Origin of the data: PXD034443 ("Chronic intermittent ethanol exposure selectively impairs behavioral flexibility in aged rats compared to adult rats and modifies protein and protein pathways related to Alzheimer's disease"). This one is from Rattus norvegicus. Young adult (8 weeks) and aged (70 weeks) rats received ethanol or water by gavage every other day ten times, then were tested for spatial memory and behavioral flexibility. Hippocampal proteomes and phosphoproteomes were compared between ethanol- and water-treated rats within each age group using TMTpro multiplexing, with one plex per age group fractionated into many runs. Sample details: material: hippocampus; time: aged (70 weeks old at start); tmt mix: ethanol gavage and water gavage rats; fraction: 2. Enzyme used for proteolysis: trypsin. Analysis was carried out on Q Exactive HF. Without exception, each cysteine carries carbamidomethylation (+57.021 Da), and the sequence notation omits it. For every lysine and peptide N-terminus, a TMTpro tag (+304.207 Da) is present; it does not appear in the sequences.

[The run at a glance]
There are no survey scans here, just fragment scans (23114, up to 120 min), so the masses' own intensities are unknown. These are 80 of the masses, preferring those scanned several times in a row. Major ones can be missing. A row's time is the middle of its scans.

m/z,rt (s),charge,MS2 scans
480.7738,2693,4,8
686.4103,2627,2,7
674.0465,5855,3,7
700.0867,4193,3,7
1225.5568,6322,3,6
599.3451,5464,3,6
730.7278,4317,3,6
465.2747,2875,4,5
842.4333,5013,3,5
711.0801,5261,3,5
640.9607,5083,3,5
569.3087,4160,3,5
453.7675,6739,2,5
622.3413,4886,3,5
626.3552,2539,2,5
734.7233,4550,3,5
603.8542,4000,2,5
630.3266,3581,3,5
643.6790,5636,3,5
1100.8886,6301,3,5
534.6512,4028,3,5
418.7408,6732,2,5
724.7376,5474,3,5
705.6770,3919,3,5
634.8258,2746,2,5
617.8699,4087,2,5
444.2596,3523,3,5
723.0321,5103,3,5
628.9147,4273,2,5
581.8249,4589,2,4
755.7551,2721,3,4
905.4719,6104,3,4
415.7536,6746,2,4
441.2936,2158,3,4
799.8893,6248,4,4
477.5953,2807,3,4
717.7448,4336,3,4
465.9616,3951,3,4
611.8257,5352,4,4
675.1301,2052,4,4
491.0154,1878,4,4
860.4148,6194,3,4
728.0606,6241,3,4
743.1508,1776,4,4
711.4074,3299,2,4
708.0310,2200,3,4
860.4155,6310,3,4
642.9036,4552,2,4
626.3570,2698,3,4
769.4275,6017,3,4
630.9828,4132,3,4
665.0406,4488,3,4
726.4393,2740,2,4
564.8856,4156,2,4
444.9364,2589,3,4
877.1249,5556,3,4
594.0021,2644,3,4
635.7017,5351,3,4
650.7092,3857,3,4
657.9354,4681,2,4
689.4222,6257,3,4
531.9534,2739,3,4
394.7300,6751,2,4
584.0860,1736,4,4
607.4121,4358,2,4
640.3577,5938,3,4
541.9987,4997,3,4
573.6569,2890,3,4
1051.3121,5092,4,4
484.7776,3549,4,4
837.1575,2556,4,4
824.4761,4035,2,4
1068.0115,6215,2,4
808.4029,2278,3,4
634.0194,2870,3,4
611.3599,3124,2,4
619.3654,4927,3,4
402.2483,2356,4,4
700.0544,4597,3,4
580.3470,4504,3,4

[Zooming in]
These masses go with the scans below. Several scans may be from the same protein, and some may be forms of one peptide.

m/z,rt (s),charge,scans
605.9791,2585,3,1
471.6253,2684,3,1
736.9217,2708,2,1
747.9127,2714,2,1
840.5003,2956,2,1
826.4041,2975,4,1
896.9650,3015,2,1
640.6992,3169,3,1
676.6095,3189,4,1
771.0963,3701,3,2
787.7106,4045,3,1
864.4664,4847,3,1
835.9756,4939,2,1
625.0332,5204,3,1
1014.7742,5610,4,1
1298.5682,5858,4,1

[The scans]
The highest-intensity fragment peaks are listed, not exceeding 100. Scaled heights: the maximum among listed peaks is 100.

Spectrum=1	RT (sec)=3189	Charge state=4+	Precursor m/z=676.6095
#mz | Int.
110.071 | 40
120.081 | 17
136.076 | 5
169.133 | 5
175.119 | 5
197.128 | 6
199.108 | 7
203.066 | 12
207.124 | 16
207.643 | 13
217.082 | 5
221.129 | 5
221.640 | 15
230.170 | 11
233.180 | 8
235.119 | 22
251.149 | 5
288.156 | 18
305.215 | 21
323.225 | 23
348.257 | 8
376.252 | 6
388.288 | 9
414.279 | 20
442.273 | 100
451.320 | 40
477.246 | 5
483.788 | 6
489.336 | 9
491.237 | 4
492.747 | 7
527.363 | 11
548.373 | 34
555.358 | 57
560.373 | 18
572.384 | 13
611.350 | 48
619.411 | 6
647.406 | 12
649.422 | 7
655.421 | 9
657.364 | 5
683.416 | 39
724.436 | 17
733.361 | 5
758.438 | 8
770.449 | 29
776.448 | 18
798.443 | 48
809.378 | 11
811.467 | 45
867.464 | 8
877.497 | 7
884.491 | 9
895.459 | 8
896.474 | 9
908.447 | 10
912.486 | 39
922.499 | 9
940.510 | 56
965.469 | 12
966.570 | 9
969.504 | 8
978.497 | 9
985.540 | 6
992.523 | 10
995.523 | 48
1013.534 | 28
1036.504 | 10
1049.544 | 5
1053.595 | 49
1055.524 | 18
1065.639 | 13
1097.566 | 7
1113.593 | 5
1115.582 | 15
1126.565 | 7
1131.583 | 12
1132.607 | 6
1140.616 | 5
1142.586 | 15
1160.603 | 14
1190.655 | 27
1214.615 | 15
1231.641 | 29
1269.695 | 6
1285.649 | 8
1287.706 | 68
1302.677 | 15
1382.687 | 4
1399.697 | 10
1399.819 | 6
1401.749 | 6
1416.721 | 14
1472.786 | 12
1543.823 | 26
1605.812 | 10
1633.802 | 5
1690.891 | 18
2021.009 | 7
Identified fragments: Imm-H 110.071, Imm-F 120.081, internal PH-CO 207.124, internal ES 217.082, b1^2 221.640, internal PH 235.119, internal HL 251.149, intact tag 305.215, a1 414.279, b1 442.273, y1 451.320, internal PHLE 477.246, a2 527.363, b2 555.358, y2 611.350, a3 655.421, b3 683.416, y3 724.436, a4 770.449, b4 798.443, y4 811.467, a5 884.491, b5-NH3 895.459, y13^2 896.474, b5 912.486, y5-H2O 922.499, y5 940.510, a6 985.540, b6-H2O 995.523, b6 1013.534, y6 1053.595, y17^2 1131.583, a7 1132.607, b7-H2O 1142.586, b7 1160.603, y7 1190.655, b8-NH3 1214.615, b8 1231.641, y8-H2O 1269.695, b9-NH3 1285.649, y8 1287.706, b9 1302.677, b10-NH3 1399.697, y9 1401.749, b10 1416.721, y10 1472.786, y11 1543.823, b12-NH3 1633.802, y12 1690.891, y15 2021.009
Peptide: HLQDNTFAANPHLESLCK, probability 99%

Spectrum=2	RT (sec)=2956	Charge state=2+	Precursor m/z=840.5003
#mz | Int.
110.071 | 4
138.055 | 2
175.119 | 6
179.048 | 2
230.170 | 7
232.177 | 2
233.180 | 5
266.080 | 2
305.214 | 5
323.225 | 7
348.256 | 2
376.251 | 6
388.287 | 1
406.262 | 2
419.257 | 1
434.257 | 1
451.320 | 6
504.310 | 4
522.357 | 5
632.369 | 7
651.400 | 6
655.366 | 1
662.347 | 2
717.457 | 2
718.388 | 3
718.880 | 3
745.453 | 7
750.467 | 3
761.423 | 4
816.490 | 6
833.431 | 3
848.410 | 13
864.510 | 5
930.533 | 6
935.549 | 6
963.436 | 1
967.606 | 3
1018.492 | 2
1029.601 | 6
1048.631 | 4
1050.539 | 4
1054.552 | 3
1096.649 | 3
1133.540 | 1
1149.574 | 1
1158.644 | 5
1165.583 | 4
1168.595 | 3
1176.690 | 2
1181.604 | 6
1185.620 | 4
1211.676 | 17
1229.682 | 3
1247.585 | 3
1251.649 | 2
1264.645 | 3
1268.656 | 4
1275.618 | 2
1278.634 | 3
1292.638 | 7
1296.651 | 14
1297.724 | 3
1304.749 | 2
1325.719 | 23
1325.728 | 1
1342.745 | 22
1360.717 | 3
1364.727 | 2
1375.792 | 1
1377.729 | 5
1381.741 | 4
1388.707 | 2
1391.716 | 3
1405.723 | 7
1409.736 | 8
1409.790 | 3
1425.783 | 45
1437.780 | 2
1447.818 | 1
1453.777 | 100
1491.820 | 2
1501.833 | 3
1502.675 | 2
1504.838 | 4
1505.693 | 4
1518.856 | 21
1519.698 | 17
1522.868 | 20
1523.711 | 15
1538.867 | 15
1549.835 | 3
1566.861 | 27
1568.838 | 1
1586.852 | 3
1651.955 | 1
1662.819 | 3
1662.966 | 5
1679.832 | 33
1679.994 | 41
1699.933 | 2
Identified fragments: intact tag 305.214, a1 348.256, b1 376.251, y1 451.320, b2 504.310, y2 522.357, b3 632.369, y3 651.400, a4 717.457, b4 745.453, y4 750.467, b5 816.490, y5 864.510, b6 930.533, y6 935.549, b7 1029.601, y7 1048.631, b8 1158.644, y8 1176.690, b9-H2O 1211.676, b9 1229.682, y9 1304.749, precursor 1679.994
Peptide: AQQLANVEAK, probability 99%

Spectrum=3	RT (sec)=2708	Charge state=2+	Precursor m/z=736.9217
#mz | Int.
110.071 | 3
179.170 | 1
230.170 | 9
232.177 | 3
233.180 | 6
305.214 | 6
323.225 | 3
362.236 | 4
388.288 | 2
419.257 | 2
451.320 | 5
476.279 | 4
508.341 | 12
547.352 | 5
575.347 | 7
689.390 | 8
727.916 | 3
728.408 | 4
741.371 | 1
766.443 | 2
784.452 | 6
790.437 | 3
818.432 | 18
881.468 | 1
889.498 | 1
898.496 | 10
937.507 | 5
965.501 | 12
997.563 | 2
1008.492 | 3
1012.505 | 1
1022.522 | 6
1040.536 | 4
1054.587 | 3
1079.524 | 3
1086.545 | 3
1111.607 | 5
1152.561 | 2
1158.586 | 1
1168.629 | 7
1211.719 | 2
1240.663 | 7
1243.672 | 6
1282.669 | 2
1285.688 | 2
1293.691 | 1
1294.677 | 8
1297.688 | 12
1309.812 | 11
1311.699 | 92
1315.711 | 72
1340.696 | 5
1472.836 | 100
Identified fragments: intact tag 305.214, b1 362.236, b2 419.257, y1 451.320, b3 476.279, y2 508.341, a4 547.352, b4 575.347, b5 689.390, precursor-H2O^2 727.916, precursor-NH3^2 728.408, y4-H2O 766.443, y4 784.452, a6 790.437, b6 818.432, y5-NH3 881.468, y5 898.496, a7 937.507, b7 965.501, y6 997.563, b8 1022.522, y7 1054.587, y8 1111.607, precursor 1472.836
Peptide: GGGVNEFGK, probability 99%

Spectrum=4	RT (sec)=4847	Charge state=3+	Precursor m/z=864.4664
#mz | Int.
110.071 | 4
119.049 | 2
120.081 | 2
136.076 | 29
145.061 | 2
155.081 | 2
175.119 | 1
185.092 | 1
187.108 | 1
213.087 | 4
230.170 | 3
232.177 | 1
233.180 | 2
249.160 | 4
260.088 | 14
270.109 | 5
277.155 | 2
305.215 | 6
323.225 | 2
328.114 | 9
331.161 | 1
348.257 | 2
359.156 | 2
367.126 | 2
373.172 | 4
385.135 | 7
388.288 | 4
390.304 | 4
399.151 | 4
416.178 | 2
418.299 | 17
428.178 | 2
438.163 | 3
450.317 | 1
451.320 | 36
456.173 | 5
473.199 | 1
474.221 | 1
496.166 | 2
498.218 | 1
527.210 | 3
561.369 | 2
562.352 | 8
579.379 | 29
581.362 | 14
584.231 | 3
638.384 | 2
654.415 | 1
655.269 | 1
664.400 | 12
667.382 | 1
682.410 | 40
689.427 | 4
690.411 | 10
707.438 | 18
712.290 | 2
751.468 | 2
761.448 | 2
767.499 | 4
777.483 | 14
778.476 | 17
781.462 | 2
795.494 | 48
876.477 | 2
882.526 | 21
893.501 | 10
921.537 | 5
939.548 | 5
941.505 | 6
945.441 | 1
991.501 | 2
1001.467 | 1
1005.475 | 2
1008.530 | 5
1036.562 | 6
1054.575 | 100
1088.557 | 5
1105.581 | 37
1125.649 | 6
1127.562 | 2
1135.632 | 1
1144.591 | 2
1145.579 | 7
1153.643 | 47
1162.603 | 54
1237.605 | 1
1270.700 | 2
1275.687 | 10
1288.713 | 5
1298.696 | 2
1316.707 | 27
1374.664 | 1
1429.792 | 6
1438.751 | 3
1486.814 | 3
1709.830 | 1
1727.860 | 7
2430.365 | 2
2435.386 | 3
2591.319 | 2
Identified fragments: Imm-Y 136.076, internal SG 145.061, internal GP 155.081, internal PD-CO 185.092, internal PD 213.087, internal YI-CO 249.160, internal SGD 260.088, internal GPD 270.109, internal YI 277.155, intact tag 305.215, internal PDD 328.114, internal SGDV 359.156, internal ISGD 373.172, internal GPDD 385.135, a1 390.304, internal PDDA 399.151, b1 418.299, y1 451.320, internal PDDAQ 527.210, y2-H2O 561.369, y2-NH3 562.352, y2 579.379, b2 581.362, a3 654.415, internal PDDAQQ 655.269, b3-H2O 664.400, b3 682.410, y3-H2O 689.427, y3-NH3 690.411, y3 707.438, y4-NH3 761.448, a4 767.499, b4-H2O 777.483, y4 778.476, b4 795.494, y5-NH3 876.477, b5 882.526, y5 893.501, b6-H2O 921.537, b6 939.548, y6-NH3 991.501, y6 1008.530, b7-H2O 1036.562, b7 1054.575, y7-NH3 1088.557, y7 1105.581, a8 1125.649, b8-H2O 1135.632, y8-H2O 1144.591, y8-NH3 1145.579, b8 1153.643, y8 1162.603, y9 1275.687, a9 1288.713, b9-H2O 1298.696, b9 1316.707, b10 1429.792, y10 1438.751, b11 1486.814
Peptide: IYTISGDVYIGPDDAQQK, probability 99%

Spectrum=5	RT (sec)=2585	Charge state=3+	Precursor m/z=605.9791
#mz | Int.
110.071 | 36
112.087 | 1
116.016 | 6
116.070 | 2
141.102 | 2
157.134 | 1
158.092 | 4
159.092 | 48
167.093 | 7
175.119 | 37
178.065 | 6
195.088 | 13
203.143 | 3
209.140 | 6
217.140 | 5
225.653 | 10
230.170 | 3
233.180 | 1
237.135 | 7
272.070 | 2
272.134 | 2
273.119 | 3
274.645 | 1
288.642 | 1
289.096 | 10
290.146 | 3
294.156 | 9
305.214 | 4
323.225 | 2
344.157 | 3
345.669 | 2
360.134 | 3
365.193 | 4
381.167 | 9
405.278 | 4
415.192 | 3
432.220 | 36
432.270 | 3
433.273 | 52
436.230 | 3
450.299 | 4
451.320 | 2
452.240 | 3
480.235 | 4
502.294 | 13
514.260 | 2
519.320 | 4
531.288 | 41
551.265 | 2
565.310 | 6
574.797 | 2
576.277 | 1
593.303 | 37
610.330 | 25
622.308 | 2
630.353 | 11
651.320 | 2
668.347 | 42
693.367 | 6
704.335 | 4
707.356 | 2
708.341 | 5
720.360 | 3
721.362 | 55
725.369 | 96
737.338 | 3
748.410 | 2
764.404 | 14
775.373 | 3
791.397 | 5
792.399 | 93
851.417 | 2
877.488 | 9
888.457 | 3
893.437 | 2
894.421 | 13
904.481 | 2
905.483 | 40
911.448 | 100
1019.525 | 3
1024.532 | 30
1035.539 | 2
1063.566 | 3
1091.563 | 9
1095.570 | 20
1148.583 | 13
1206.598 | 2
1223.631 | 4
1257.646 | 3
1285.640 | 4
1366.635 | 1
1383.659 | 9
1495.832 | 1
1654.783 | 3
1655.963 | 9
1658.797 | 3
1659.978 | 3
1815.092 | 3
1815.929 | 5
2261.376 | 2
Identified fragments: Imm-H 110.071, Imm-R-NH3 112.087, y1-NH3 158.092, Imm-W 159.092, internal GH-CO 167.093, y1 175.119, internal GH 195.088, internal HV-CO 209.140, internal HV 237.135, y2-H2O 272.134, y2-NH3 273.119, internal CQ 289.096, y2 290.146, internal GHV 294.156, intact tag 305.214, y3-NH3 344.157, internal CQA 360.134, internal GHVA 365.193, internal WGH 381.167, a1 405.278, y4-NH3 415.192, y4 432.220, b1 433.273, internal WGHV 480.235, y5-NH3 514.260, y5 531.288, a2 565.310, b2-NH3 576.277, b2 593.303, y6-NH3 651.320, y6 668.347, a3 693.367, b3-NH3 704.335, y7-H2O 707.356, y7-NH3 708.341, b3 721.362, y7 725.369, a4 764.404, b4-NH3 775.373, b4 792.399, a5 877.488, b5-NH3 888.457, y8-H2O 893.437, y8-NH3 894.421, b5 905.483, y8 911.448, y9 1024.532, a6 1063.566, b6 1091.563, y10 1095.570, b7 1148.583, y11-NH3 1206.598, y11 1223.631, a8 1257.646, b8 1285.640, y12-NH3 1366.635, y12 1383.659, precursor 1815.929
Peptide: QCQALWGHVAADR, probability 99%

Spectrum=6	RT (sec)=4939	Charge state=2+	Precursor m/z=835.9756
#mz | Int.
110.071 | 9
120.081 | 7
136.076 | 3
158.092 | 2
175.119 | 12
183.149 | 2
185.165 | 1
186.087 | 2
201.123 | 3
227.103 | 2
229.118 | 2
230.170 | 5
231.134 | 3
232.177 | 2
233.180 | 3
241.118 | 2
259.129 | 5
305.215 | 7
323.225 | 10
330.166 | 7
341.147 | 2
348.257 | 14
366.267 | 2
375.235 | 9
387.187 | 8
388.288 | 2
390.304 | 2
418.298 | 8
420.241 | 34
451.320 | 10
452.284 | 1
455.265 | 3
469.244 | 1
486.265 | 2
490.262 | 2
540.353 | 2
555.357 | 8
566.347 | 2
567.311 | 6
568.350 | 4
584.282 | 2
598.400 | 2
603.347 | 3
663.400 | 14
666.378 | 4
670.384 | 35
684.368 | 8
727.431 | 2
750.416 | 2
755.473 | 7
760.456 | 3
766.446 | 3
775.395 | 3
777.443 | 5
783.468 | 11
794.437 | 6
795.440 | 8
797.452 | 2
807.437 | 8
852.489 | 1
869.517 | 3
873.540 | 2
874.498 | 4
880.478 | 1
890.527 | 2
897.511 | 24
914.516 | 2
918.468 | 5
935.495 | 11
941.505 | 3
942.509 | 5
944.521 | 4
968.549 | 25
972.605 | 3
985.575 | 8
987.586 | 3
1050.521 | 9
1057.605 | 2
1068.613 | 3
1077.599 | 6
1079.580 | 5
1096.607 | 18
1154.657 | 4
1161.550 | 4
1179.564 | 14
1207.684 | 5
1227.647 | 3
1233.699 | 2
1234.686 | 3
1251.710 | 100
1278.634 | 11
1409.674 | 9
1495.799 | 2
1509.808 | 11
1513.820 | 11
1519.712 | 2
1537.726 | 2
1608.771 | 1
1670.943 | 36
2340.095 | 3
Identified fragments: Imm-F 120.081, y1-NH3 158.092, y1 175.119, intact tag 305.215, b1 420.241, internal PPIF 455.265, y4-NH3 469.244, y4 486.265, internal PPIFI 568.350, y6 684.368, b4 727.431, y7 797.452, b5 874.498, y8 944.521, b6 987.586, y9 1057.605, y10 1154.657, y11-H2O 1233.699, y11-NH3 1234.686, y11 1251.710, precursor 1670.943
Peptide: DPPIFIPTPVDR, probability 99%

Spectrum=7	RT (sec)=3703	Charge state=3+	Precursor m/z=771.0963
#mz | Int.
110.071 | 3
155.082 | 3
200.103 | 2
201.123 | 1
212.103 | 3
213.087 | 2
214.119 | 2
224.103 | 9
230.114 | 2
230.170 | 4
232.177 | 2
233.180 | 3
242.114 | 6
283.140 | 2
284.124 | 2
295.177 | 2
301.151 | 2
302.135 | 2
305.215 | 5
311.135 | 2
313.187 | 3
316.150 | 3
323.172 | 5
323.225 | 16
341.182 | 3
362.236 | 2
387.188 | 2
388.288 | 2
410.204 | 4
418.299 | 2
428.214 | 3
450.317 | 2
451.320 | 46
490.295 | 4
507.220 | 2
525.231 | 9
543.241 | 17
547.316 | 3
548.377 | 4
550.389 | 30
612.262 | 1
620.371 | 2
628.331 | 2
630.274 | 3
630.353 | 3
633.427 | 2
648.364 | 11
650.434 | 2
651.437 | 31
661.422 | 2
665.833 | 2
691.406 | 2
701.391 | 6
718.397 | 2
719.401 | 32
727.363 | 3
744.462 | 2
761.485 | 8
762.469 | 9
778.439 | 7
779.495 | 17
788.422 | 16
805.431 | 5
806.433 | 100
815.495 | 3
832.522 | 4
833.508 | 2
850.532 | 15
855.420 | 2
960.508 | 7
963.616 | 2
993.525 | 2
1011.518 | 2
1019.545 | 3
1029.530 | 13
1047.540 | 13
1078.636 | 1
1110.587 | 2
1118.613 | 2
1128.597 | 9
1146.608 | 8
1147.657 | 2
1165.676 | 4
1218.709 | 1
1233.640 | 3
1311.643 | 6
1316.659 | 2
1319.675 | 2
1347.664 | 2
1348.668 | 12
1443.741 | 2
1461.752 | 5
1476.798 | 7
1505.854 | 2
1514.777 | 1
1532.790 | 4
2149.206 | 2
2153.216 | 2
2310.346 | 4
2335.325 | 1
Identified fragments: internal PG 155.082, internal AQ 200.103, internal TV 201.123, internal QT-H2O 212.103, internal SPG-H2O 224.103, internal QT 230.114, internal SPG 242.114, internal AQT-H2O 283.140, internal VSD-H2O 284.124, internal AQT 301.151, internal VSD 302.135, intact tag 305.215, internal LAQ 313.187, internal SDL 316.150, internal PGSV 341.182, b1 362.236, internal SDLA 387.188, internal DLAQ 428.214, y1 451.320, b2 490.295, internal PGSVSD 543.241, b3 547.316, y2 550.389, a4 620.371, b4-H2O 630.353, y3-H2O 633.427, b4 648.364, y3 651.437, a5 691.406, b5-H2O 701.391, b5 719.401, y4-H2O 761.485, y4-NH3 762.469, a6 778.439, y4 779.495, b6-H2O 788.422, b6 806.433, y5-H2O 832.522, y5-NH3 833.508, y5 850.532, b8 960.508, y6 963.616, a9 1019.545, b9-H2O 1029.530, b9 1047.540, y7 1078.636, a10 1118.613, b10-H2O 1128.597, b10 1146.608, y8-H2O 1147.657, y8 1165.676, b11 1233.640, b12 1348.668, b13-H2O 1443.741, b13 1461.752, y12 1505.854, b14-H2O 1514.777, b14 1532.790
Peptide: GQGTASPGSVSDLAQTVK, probability 99%

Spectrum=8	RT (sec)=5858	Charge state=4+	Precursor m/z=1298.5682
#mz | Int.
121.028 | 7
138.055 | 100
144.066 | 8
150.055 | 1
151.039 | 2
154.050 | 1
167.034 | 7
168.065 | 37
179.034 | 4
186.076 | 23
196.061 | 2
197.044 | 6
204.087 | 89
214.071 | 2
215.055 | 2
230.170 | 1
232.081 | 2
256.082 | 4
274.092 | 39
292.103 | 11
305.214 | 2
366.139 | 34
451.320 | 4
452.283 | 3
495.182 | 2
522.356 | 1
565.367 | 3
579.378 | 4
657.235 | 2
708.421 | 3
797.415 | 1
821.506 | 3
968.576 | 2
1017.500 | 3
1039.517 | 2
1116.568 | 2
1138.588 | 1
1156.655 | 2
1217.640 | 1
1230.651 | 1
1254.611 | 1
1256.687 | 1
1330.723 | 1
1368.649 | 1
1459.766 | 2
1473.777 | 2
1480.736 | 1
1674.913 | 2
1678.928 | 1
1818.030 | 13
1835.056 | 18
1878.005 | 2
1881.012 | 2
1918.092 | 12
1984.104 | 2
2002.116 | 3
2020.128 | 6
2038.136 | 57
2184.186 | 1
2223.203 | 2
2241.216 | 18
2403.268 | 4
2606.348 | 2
Identified fragments: HexNAc fragment 138.055, HexNAc fragment 144.066, HexNAc-2H2O 168.065, HexNAc-H2O 186.076, HexNAc 204.087, NeuAc-H2O 274.092, NeuAc 292.103, intact tag 305.214, HexHexNAc 366.139, y1 451.320, b1 452.283, b2 565.367, y2 579.378, HexHexNAcNeuAc 657.235, y3 708.421, y4 821.506, y5 968.576, y7 1156.655, b8 1256.687, Y0 1835.056, Y1 2038.136, Y1+Fuc 2184.186, Y2 2241.216, Y3 2403.268
Peptide: FINSTFLEQK carrying about 3356 Da of N-glycan of unsettled composition, probability 90%

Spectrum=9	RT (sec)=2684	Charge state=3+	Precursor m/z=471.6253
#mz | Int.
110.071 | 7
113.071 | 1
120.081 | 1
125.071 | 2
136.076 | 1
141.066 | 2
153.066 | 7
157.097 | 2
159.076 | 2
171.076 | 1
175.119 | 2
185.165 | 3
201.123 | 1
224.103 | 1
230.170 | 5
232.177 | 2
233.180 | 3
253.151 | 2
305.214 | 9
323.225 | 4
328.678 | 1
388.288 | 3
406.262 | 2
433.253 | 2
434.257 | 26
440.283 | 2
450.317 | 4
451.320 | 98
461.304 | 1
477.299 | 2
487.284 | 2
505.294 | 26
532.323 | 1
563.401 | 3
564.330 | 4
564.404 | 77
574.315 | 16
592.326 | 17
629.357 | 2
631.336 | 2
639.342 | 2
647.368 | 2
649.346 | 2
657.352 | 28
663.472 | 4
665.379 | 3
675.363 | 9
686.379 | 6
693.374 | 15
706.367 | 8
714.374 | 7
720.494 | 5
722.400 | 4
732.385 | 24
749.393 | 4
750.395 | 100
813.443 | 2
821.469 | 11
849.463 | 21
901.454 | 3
Identified fragments: internal AS-H2O 141.066, internal GV 157.097, internal AS 159.076, intact tag 305.214, a1 406.262, b1 434.257, y1 451.320, a2 477.299, b2-H2O 487.284, b2 505.294, a3 564.330, y2 564.404, b3-H2O 574.315, b3 592.326, y3 663.472, a4 665.379, b4-H2O 675.363, b4 693.374, y4 720.494, a5 722.400, b5-H2O 732.385, b5 750.395, a6 821.469, b6 849.463
Peptide: EASTGVLK, probability 99%

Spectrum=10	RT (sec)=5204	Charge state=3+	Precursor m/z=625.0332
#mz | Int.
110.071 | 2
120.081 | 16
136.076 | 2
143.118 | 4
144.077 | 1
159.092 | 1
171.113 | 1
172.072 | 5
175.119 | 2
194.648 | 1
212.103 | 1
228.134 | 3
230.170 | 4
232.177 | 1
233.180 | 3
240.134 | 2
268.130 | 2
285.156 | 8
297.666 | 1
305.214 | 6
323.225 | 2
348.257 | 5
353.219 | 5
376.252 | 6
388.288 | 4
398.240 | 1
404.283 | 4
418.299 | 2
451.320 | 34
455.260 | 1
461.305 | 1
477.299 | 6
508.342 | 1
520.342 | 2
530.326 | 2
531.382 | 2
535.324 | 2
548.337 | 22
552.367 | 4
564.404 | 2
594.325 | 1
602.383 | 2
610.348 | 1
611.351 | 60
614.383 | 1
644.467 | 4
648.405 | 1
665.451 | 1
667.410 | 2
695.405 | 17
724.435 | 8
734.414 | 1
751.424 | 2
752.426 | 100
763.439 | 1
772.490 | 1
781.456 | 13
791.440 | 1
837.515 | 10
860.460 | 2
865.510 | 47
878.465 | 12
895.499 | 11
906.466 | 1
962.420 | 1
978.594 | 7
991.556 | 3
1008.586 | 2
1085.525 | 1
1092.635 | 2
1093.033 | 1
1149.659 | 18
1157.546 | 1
Identified fragments: Imm-F 120.081, internal GI-CO 143.118, internal NG-CO 144.077, internal GI 171.113, internal NG 172.072, internal LN 228.134, internal LNG 285.156, y2-NH3^2 297.666, intact tag 305.214, a1 348.257, b1 376.252, internal GILN 398.240, y1 451.320, b2 477.299, a3 520.342, b3-H2O 530.326, b3 548.337, y2-NH3 594.325, y2 611.351, a4 667.410, b4 695.405, y3 724.435, b5-H2O 734.414, b5 752.426, y4 781.456, a6 837.515, b6 865.510, y5-NH3 878.465, y5 895.499, b7 978.594, y6-NH3 991.556, y6 1008.586, b8 1092.635, b9 1149.659
Peptide: ATAFGILNGLCK, probability 99%

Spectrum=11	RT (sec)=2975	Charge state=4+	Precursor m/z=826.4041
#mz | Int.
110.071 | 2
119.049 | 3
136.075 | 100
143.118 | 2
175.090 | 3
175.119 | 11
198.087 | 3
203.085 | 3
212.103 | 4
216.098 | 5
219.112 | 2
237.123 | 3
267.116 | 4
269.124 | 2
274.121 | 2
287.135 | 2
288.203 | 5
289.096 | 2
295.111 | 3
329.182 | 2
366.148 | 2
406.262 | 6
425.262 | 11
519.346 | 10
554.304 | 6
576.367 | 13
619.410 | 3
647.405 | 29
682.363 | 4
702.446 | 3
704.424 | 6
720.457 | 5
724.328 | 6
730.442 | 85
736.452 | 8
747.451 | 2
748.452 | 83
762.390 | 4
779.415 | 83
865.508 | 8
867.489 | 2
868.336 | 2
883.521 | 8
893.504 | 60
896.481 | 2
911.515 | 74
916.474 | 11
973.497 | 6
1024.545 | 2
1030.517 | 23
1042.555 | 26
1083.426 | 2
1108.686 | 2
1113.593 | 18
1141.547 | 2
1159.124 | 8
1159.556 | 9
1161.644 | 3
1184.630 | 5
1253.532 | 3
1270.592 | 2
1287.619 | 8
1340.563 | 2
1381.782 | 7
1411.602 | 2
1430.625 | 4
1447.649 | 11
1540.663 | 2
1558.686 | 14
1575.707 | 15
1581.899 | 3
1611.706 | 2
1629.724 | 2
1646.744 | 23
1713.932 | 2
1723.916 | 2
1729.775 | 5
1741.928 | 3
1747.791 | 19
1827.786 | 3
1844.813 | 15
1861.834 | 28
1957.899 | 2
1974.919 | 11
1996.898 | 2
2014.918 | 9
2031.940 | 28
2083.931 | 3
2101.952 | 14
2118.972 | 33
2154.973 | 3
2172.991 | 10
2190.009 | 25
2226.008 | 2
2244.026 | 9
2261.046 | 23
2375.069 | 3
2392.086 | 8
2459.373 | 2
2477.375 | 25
Identified fragments: Imm-H 110.071, Imm-Y 136.075, internal MA-CO 175.090, y1 175.119, internal NT-H2O 198.087, internal MA 203.085, internal NT 216.098, internal YM-CO 267.116, internal NTA-H2O 269.124, internal MAA 274.121, internal NTA 287.135, y2 288.203, internal QC 289.096, internal YM 295.111, internal LNT 329.182, internal YMA 366.148, b1 406.262, y3 425.262, b2 519.346, y4 554.304, b3 576.367, a4 619.410, b4 647.405, y5 682.363, a5 720.457, y12^2 724.328, b5-H2O 730.442, b5 748.452, y6-NH3 762.390, y6 779.415, a6 883.521, b6-H2O 893.504, b6 911.515, y7 916.474, y8 973.497, b7-H2O 1024.545, y9 1030.517, b7 1042.555, b8 1113.593, y10-H2O 1141.547, y10 1159.556, b9 1184.630, y11-NH3 1270.592, y11 1287.619, y12-NH3 1430.625, y12 1447.649, y13-NH3 1558.686, y13 1575.707, y14-NH3 1629.724, y14 1646.744, y15-H2O 1729.775, y15 1747.791, y16-NH3 1844.813, y16 1861.834, y17-NH3 1957.899, y17 1974.919, y18-NH3 2014.918, y18 2031.940, y19-NH3 2101.952, y19 2118.972, y20-NH3 2172.991, y20 2190.009, y21-NH3 2244.026, y21 2261.046, y22-NH3 2375.069, y22 2392.086
Peptide: TIGATYMAASGLNTAQCQEGGHPQEHLR, probability 99%

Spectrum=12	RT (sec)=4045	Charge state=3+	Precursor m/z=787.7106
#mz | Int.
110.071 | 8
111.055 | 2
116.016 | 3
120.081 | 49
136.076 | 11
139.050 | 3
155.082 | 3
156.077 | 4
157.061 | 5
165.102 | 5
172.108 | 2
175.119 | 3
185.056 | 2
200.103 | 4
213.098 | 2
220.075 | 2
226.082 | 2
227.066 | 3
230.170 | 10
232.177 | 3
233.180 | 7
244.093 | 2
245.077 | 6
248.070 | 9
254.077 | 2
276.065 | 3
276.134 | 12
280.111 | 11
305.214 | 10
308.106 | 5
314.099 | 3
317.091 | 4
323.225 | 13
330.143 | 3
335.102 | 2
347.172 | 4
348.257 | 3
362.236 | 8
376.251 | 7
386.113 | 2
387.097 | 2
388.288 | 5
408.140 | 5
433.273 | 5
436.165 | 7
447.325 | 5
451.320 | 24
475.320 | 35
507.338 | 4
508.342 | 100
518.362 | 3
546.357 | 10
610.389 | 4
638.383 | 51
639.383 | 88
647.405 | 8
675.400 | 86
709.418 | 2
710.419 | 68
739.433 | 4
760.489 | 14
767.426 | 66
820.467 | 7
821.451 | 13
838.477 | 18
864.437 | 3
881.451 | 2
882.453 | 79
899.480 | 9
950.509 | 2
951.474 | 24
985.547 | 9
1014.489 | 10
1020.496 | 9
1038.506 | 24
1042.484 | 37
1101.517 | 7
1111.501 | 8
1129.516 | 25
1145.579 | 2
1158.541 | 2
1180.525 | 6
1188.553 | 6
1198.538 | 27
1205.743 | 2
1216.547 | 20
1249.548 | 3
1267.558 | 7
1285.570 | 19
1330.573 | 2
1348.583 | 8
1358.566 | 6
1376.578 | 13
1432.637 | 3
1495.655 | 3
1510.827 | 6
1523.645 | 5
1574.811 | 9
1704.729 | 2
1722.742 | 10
Identified fragments: Imm-F 120.081, Imm-Y 136.076, internal QA-CO 172.108, internal QA 200.103, internal CS-CO 220.075, internal ED-H2O 227.066, internal ED 245.077, internal CS 248.070, internal DC 276.065, internal FQ 276.134, internal CF-CO 280.111, intact tag 305.214, internal CF 308.106, internal CSS-H2O 317.091, internal CSS 335.102, internal FQA 347.172, b1 362.236, internal YED 408.140, internal CFQ 436.165, a2 447.325, y1 451.320, b2 475.320, y2 508.342, a3 610.389, b3 638.383, y3 639.383, y4 710.419, a4 739.433, b4 767.426, y5-NH3 821.451, y5 838.477, b5-H2O 864.437, b5 882.453, y6 985.547, a6 1014.489, b6 1042.484, a7 1101.517, b7-H2O 1111.501, b7 1129.516, y7 1145.579, a8 1188.553, b8-H2O 1198.538, b8 1216.547, a9 1348.583, b9-H2O 1358.566, b9 1376.578, a10 1495.655, b10 1523.645, b12-H2O 1704.729, b12 1722.742
Peptide: GLYEDCSSCFQAMGK, probability 99%

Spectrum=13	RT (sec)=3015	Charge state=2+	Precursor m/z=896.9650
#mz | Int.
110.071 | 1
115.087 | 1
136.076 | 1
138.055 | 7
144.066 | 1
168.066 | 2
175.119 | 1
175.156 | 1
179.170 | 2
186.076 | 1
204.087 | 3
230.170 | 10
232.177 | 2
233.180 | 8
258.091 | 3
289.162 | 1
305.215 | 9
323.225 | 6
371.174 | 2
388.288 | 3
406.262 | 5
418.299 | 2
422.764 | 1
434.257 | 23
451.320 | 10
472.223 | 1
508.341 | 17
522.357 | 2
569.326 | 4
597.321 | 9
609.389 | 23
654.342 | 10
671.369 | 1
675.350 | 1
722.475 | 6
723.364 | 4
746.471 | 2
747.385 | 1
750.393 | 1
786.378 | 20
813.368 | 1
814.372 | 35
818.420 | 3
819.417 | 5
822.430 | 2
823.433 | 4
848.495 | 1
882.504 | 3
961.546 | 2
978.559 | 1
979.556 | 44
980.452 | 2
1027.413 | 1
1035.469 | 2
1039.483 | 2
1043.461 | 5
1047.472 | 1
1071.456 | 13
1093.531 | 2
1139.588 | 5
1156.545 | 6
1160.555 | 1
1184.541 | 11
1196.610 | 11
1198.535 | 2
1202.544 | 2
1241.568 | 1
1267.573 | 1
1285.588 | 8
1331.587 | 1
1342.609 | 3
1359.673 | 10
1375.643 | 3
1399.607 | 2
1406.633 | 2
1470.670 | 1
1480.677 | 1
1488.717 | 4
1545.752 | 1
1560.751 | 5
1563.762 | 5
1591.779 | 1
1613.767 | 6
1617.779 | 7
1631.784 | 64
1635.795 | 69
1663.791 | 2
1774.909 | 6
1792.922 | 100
Identified fragments: Imm-Y 136.076, intact tag 305.215, internal PCI 371.174, a1 406.262, b1 434.257, y1 451.320, internal PCIT 472.223, y2 508.341, a2 569.326, b2 597.321, y3 609.389, b3 654.342, y4 722.475, a4 786.378, b4 814.372, y5 882.504, y6-H2O 961.546, y6 979.556, a6 1043.461, b6 1071.456, y7 1139.588, a7 1156.545, b7 1184.541, y8 1196.610, b8-H2O 1267.573, b8 1285.588, b9 1342.609, y9 1359.673, precursor 1792.922
Peptide: EYGCPCITGK, probability 99%

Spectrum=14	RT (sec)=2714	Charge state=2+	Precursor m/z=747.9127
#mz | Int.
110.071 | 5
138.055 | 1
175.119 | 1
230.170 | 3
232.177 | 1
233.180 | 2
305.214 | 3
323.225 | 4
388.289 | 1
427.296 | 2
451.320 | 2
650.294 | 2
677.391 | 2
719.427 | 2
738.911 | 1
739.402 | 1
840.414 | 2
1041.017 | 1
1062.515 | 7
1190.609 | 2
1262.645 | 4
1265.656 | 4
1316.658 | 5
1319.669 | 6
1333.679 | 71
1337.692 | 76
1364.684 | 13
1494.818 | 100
Identified fragments: intact tag 305.214, y1 451.320, precursor-H2O^2 738.911, precursor-NH3^2 739.402, b6 840.414, precursor 1494.818
Peptide: GGGVNEFGK plus a sodium ion in place of a proton (+21.982 Da), site not determined, probability 40%

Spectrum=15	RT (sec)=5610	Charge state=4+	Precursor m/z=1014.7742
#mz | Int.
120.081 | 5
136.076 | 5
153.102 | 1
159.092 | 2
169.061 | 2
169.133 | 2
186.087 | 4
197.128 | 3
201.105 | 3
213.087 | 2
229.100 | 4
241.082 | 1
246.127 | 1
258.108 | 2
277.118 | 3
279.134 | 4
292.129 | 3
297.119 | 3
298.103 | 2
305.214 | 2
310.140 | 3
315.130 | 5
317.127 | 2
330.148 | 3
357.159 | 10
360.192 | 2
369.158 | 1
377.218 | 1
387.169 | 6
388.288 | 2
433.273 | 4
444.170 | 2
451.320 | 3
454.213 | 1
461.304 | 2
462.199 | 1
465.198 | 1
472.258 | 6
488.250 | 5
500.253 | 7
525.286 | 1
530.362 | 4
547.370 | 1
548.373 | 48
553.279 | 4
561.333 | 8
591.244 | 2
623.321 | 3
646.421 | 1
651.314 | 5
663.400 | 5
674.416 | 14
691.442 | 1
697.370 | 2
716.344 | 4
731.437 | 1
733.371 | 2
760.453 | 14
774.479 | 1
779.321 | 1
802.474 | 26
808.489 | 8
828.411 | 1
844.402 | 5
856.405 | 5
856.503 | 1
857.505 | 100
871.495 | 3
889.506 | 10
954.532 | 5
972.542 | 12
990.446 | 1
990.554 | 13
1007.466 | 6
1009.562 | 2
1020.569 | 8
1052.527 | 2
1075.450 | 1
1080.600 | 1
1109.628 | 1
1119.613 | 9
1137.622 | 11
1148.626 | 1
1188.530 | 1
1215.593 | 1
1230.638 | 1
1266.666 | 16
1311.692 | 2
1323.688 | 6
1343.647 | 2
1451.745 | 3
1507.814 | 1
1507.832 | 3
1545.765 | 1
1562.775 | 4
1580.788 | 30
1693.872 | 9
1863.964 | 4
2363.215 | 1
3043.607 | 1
Identified fragments: Imm-F 120.081, Imm-Y 136.076, internal PV-CO 169.133, internal GQ 186.087, internal PV 197.128, internal PM-CO 201.105, internal PD 213.087, internal PM 229.100, internal QE 258.108, internal FE 277.118, internal YQ 292.129, internal EGQ-H2O 297.119, intact tag 305.214, internal PPD 310.140, internal EGQ 315.130, internal PMT 330.148, internal PMQ 357.159, internal PVY 360.192, internal PMTG 387.169, b1 433.273, internal EGQE 444.170, y1 451.320, internal PMQP 454.213, internal FEGQ 462.199, internal STFE 465.198, internal QPVY 488.250, internal PMTGI 500.253, y2-H2O 530.362, y2 548.373, internal PMQPV 553.279, b2 561.333, a3 646.421, internal PVYQY 651.314, y3 663.400, b3 674.416, y9-NH3^2 697.370, internal PMQPVY 716.344, y4 760.453, a4 774.479, b4 802.474, y5 857.505, b5-H2O 871.495, b5 889.506, b6-H2O 972.542, b6 990.554, y6 1020.569, a7 1109.628, b7-H2O 1119.613, b7 1137.622, y7 1148.626, b8 1266.666, y8 1311.692, b9 1323.688, b10 1451.745, y10 1507.814, b11-H2O 1562.775, b11 1580.788, b12 1693.872, y13 1863.964, y18 2363.215
Peptide: QQLQSTFEGQEIPMTGIPMQPVYQYPPDPK, probability 99%

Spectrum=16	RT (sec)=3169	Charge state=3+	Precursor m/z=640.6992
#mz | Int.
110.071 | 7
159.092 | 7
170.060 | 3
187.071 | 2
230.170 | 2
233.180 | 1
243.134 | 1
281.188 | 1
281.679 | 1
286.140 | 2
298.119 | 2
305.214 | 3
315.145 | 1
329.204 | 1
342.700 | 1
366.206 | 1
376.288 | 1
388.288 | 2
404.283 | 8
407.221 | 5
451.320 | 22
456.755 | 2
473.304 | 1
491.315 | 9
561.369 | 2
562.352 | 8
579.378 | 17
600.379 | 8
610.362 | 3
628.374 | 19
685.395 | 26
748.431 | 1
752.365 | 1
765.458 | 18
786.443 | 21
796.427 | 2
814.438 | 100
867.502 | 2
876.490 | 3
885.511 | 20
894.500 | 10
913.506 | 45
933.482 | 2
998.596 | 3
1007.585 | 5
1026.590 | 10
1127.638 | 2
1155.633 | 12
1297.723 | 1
Identified fragments: Imm-H 110.071, Imm-W 159.092, internal GE 187.071, internal LE 243.134, y2-NH3^2 281.679, internal GEV 286.140, intact tag 305.214, internal WQ 315.145, a1 376.288, b1 404.283, y1 451.320, b2-H2O 473.304, b2 491.315, y2-H2O 561.369, y2-NH3 562.352, y2 579.378, a3 600.379, b3-H2O 610.362, b3 628.374, b4 685.395, y3-NH3 748.431, y3 765.458, a5 786.443, b5-H2O 796.427, b5 814.438, y4-H2O 876.490, a6 885.511, y4 894.500, b6 913.506, a7 998.596, y5 1007.585, b7 1026.590, a8 1127.638, b8 1155.633
Peptide: VSHGEVLEWQK, probability 99%

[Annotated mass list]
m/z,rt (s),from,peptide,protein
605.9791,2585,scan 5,QCQALWGHVAADR,Adam11
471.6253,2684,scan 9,EASTGVLK,Ckap5
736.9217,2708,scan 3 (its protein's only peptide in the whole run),GGGVNEFGK,Adam22 (rests on one peptide)
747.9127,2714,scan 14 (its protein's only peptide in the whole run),"GGGVNEFGK plus a sodium ion in place of a proton (+21.982 Da), site not determined (only a guess)","Adam22, if the peptide is right (rests on one peptide)"
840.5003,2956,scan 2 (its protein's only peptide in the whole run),AQQLANVEAK,Mvp (rests on one peptide)
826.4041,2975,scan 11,TIGATYMAASGLNTAQCQEGGHPQEHLR,Adcy9
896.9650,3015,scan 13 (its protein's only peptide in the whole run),EYGCPCITGK,Gfm1 (rests on one peptide)
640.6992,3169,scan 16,VSHGEVLEWQK,Srrt
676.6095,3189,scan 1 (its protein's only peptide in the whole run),HLQDNTFAANPHLESLCK,Nup85 (rests on one peptide)
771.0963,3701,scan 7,GQGTASPGSVSDLAQTVK,Adcy9
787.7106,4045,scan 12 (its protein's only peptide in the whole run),GLYEDCSSCFQAMGK,Glyr1 (rests on one peptide)
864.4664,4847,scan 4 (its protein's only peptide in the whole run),IYTISGDVYIGPDDAQQK,Pir (rests on one peptide)
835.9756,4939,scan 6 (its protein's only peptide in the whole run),DPPIFIPTPVDR,Nup205 (rests on one peptide)
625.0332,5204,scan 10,ATAFGILNGLCK,Sv2b
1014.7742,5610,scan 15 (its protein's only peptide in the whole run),QQLQSTFEGQEIPMTGIPMQPVYQYPPDPK,Shisa4 (rests on one peptide)
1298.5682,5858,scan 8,FINSTFLEQK plus an N-glycan near 3356 Da; its composition is open,Sv2b

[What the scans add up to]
- Scans 7 and 11: 2 peptides of Adenylate cyclase type 9 (Adcy9, M0R5U4). These scans cover residues 605-622 and 1129-1156 of its 1373 residues.
- Scans 8 and 10: 2 peptides of Synaptic vesicle glycoprotein 2B (Sv2b, Q63564). These scans cover residues 514-523 and 624-635 of its 683 residues.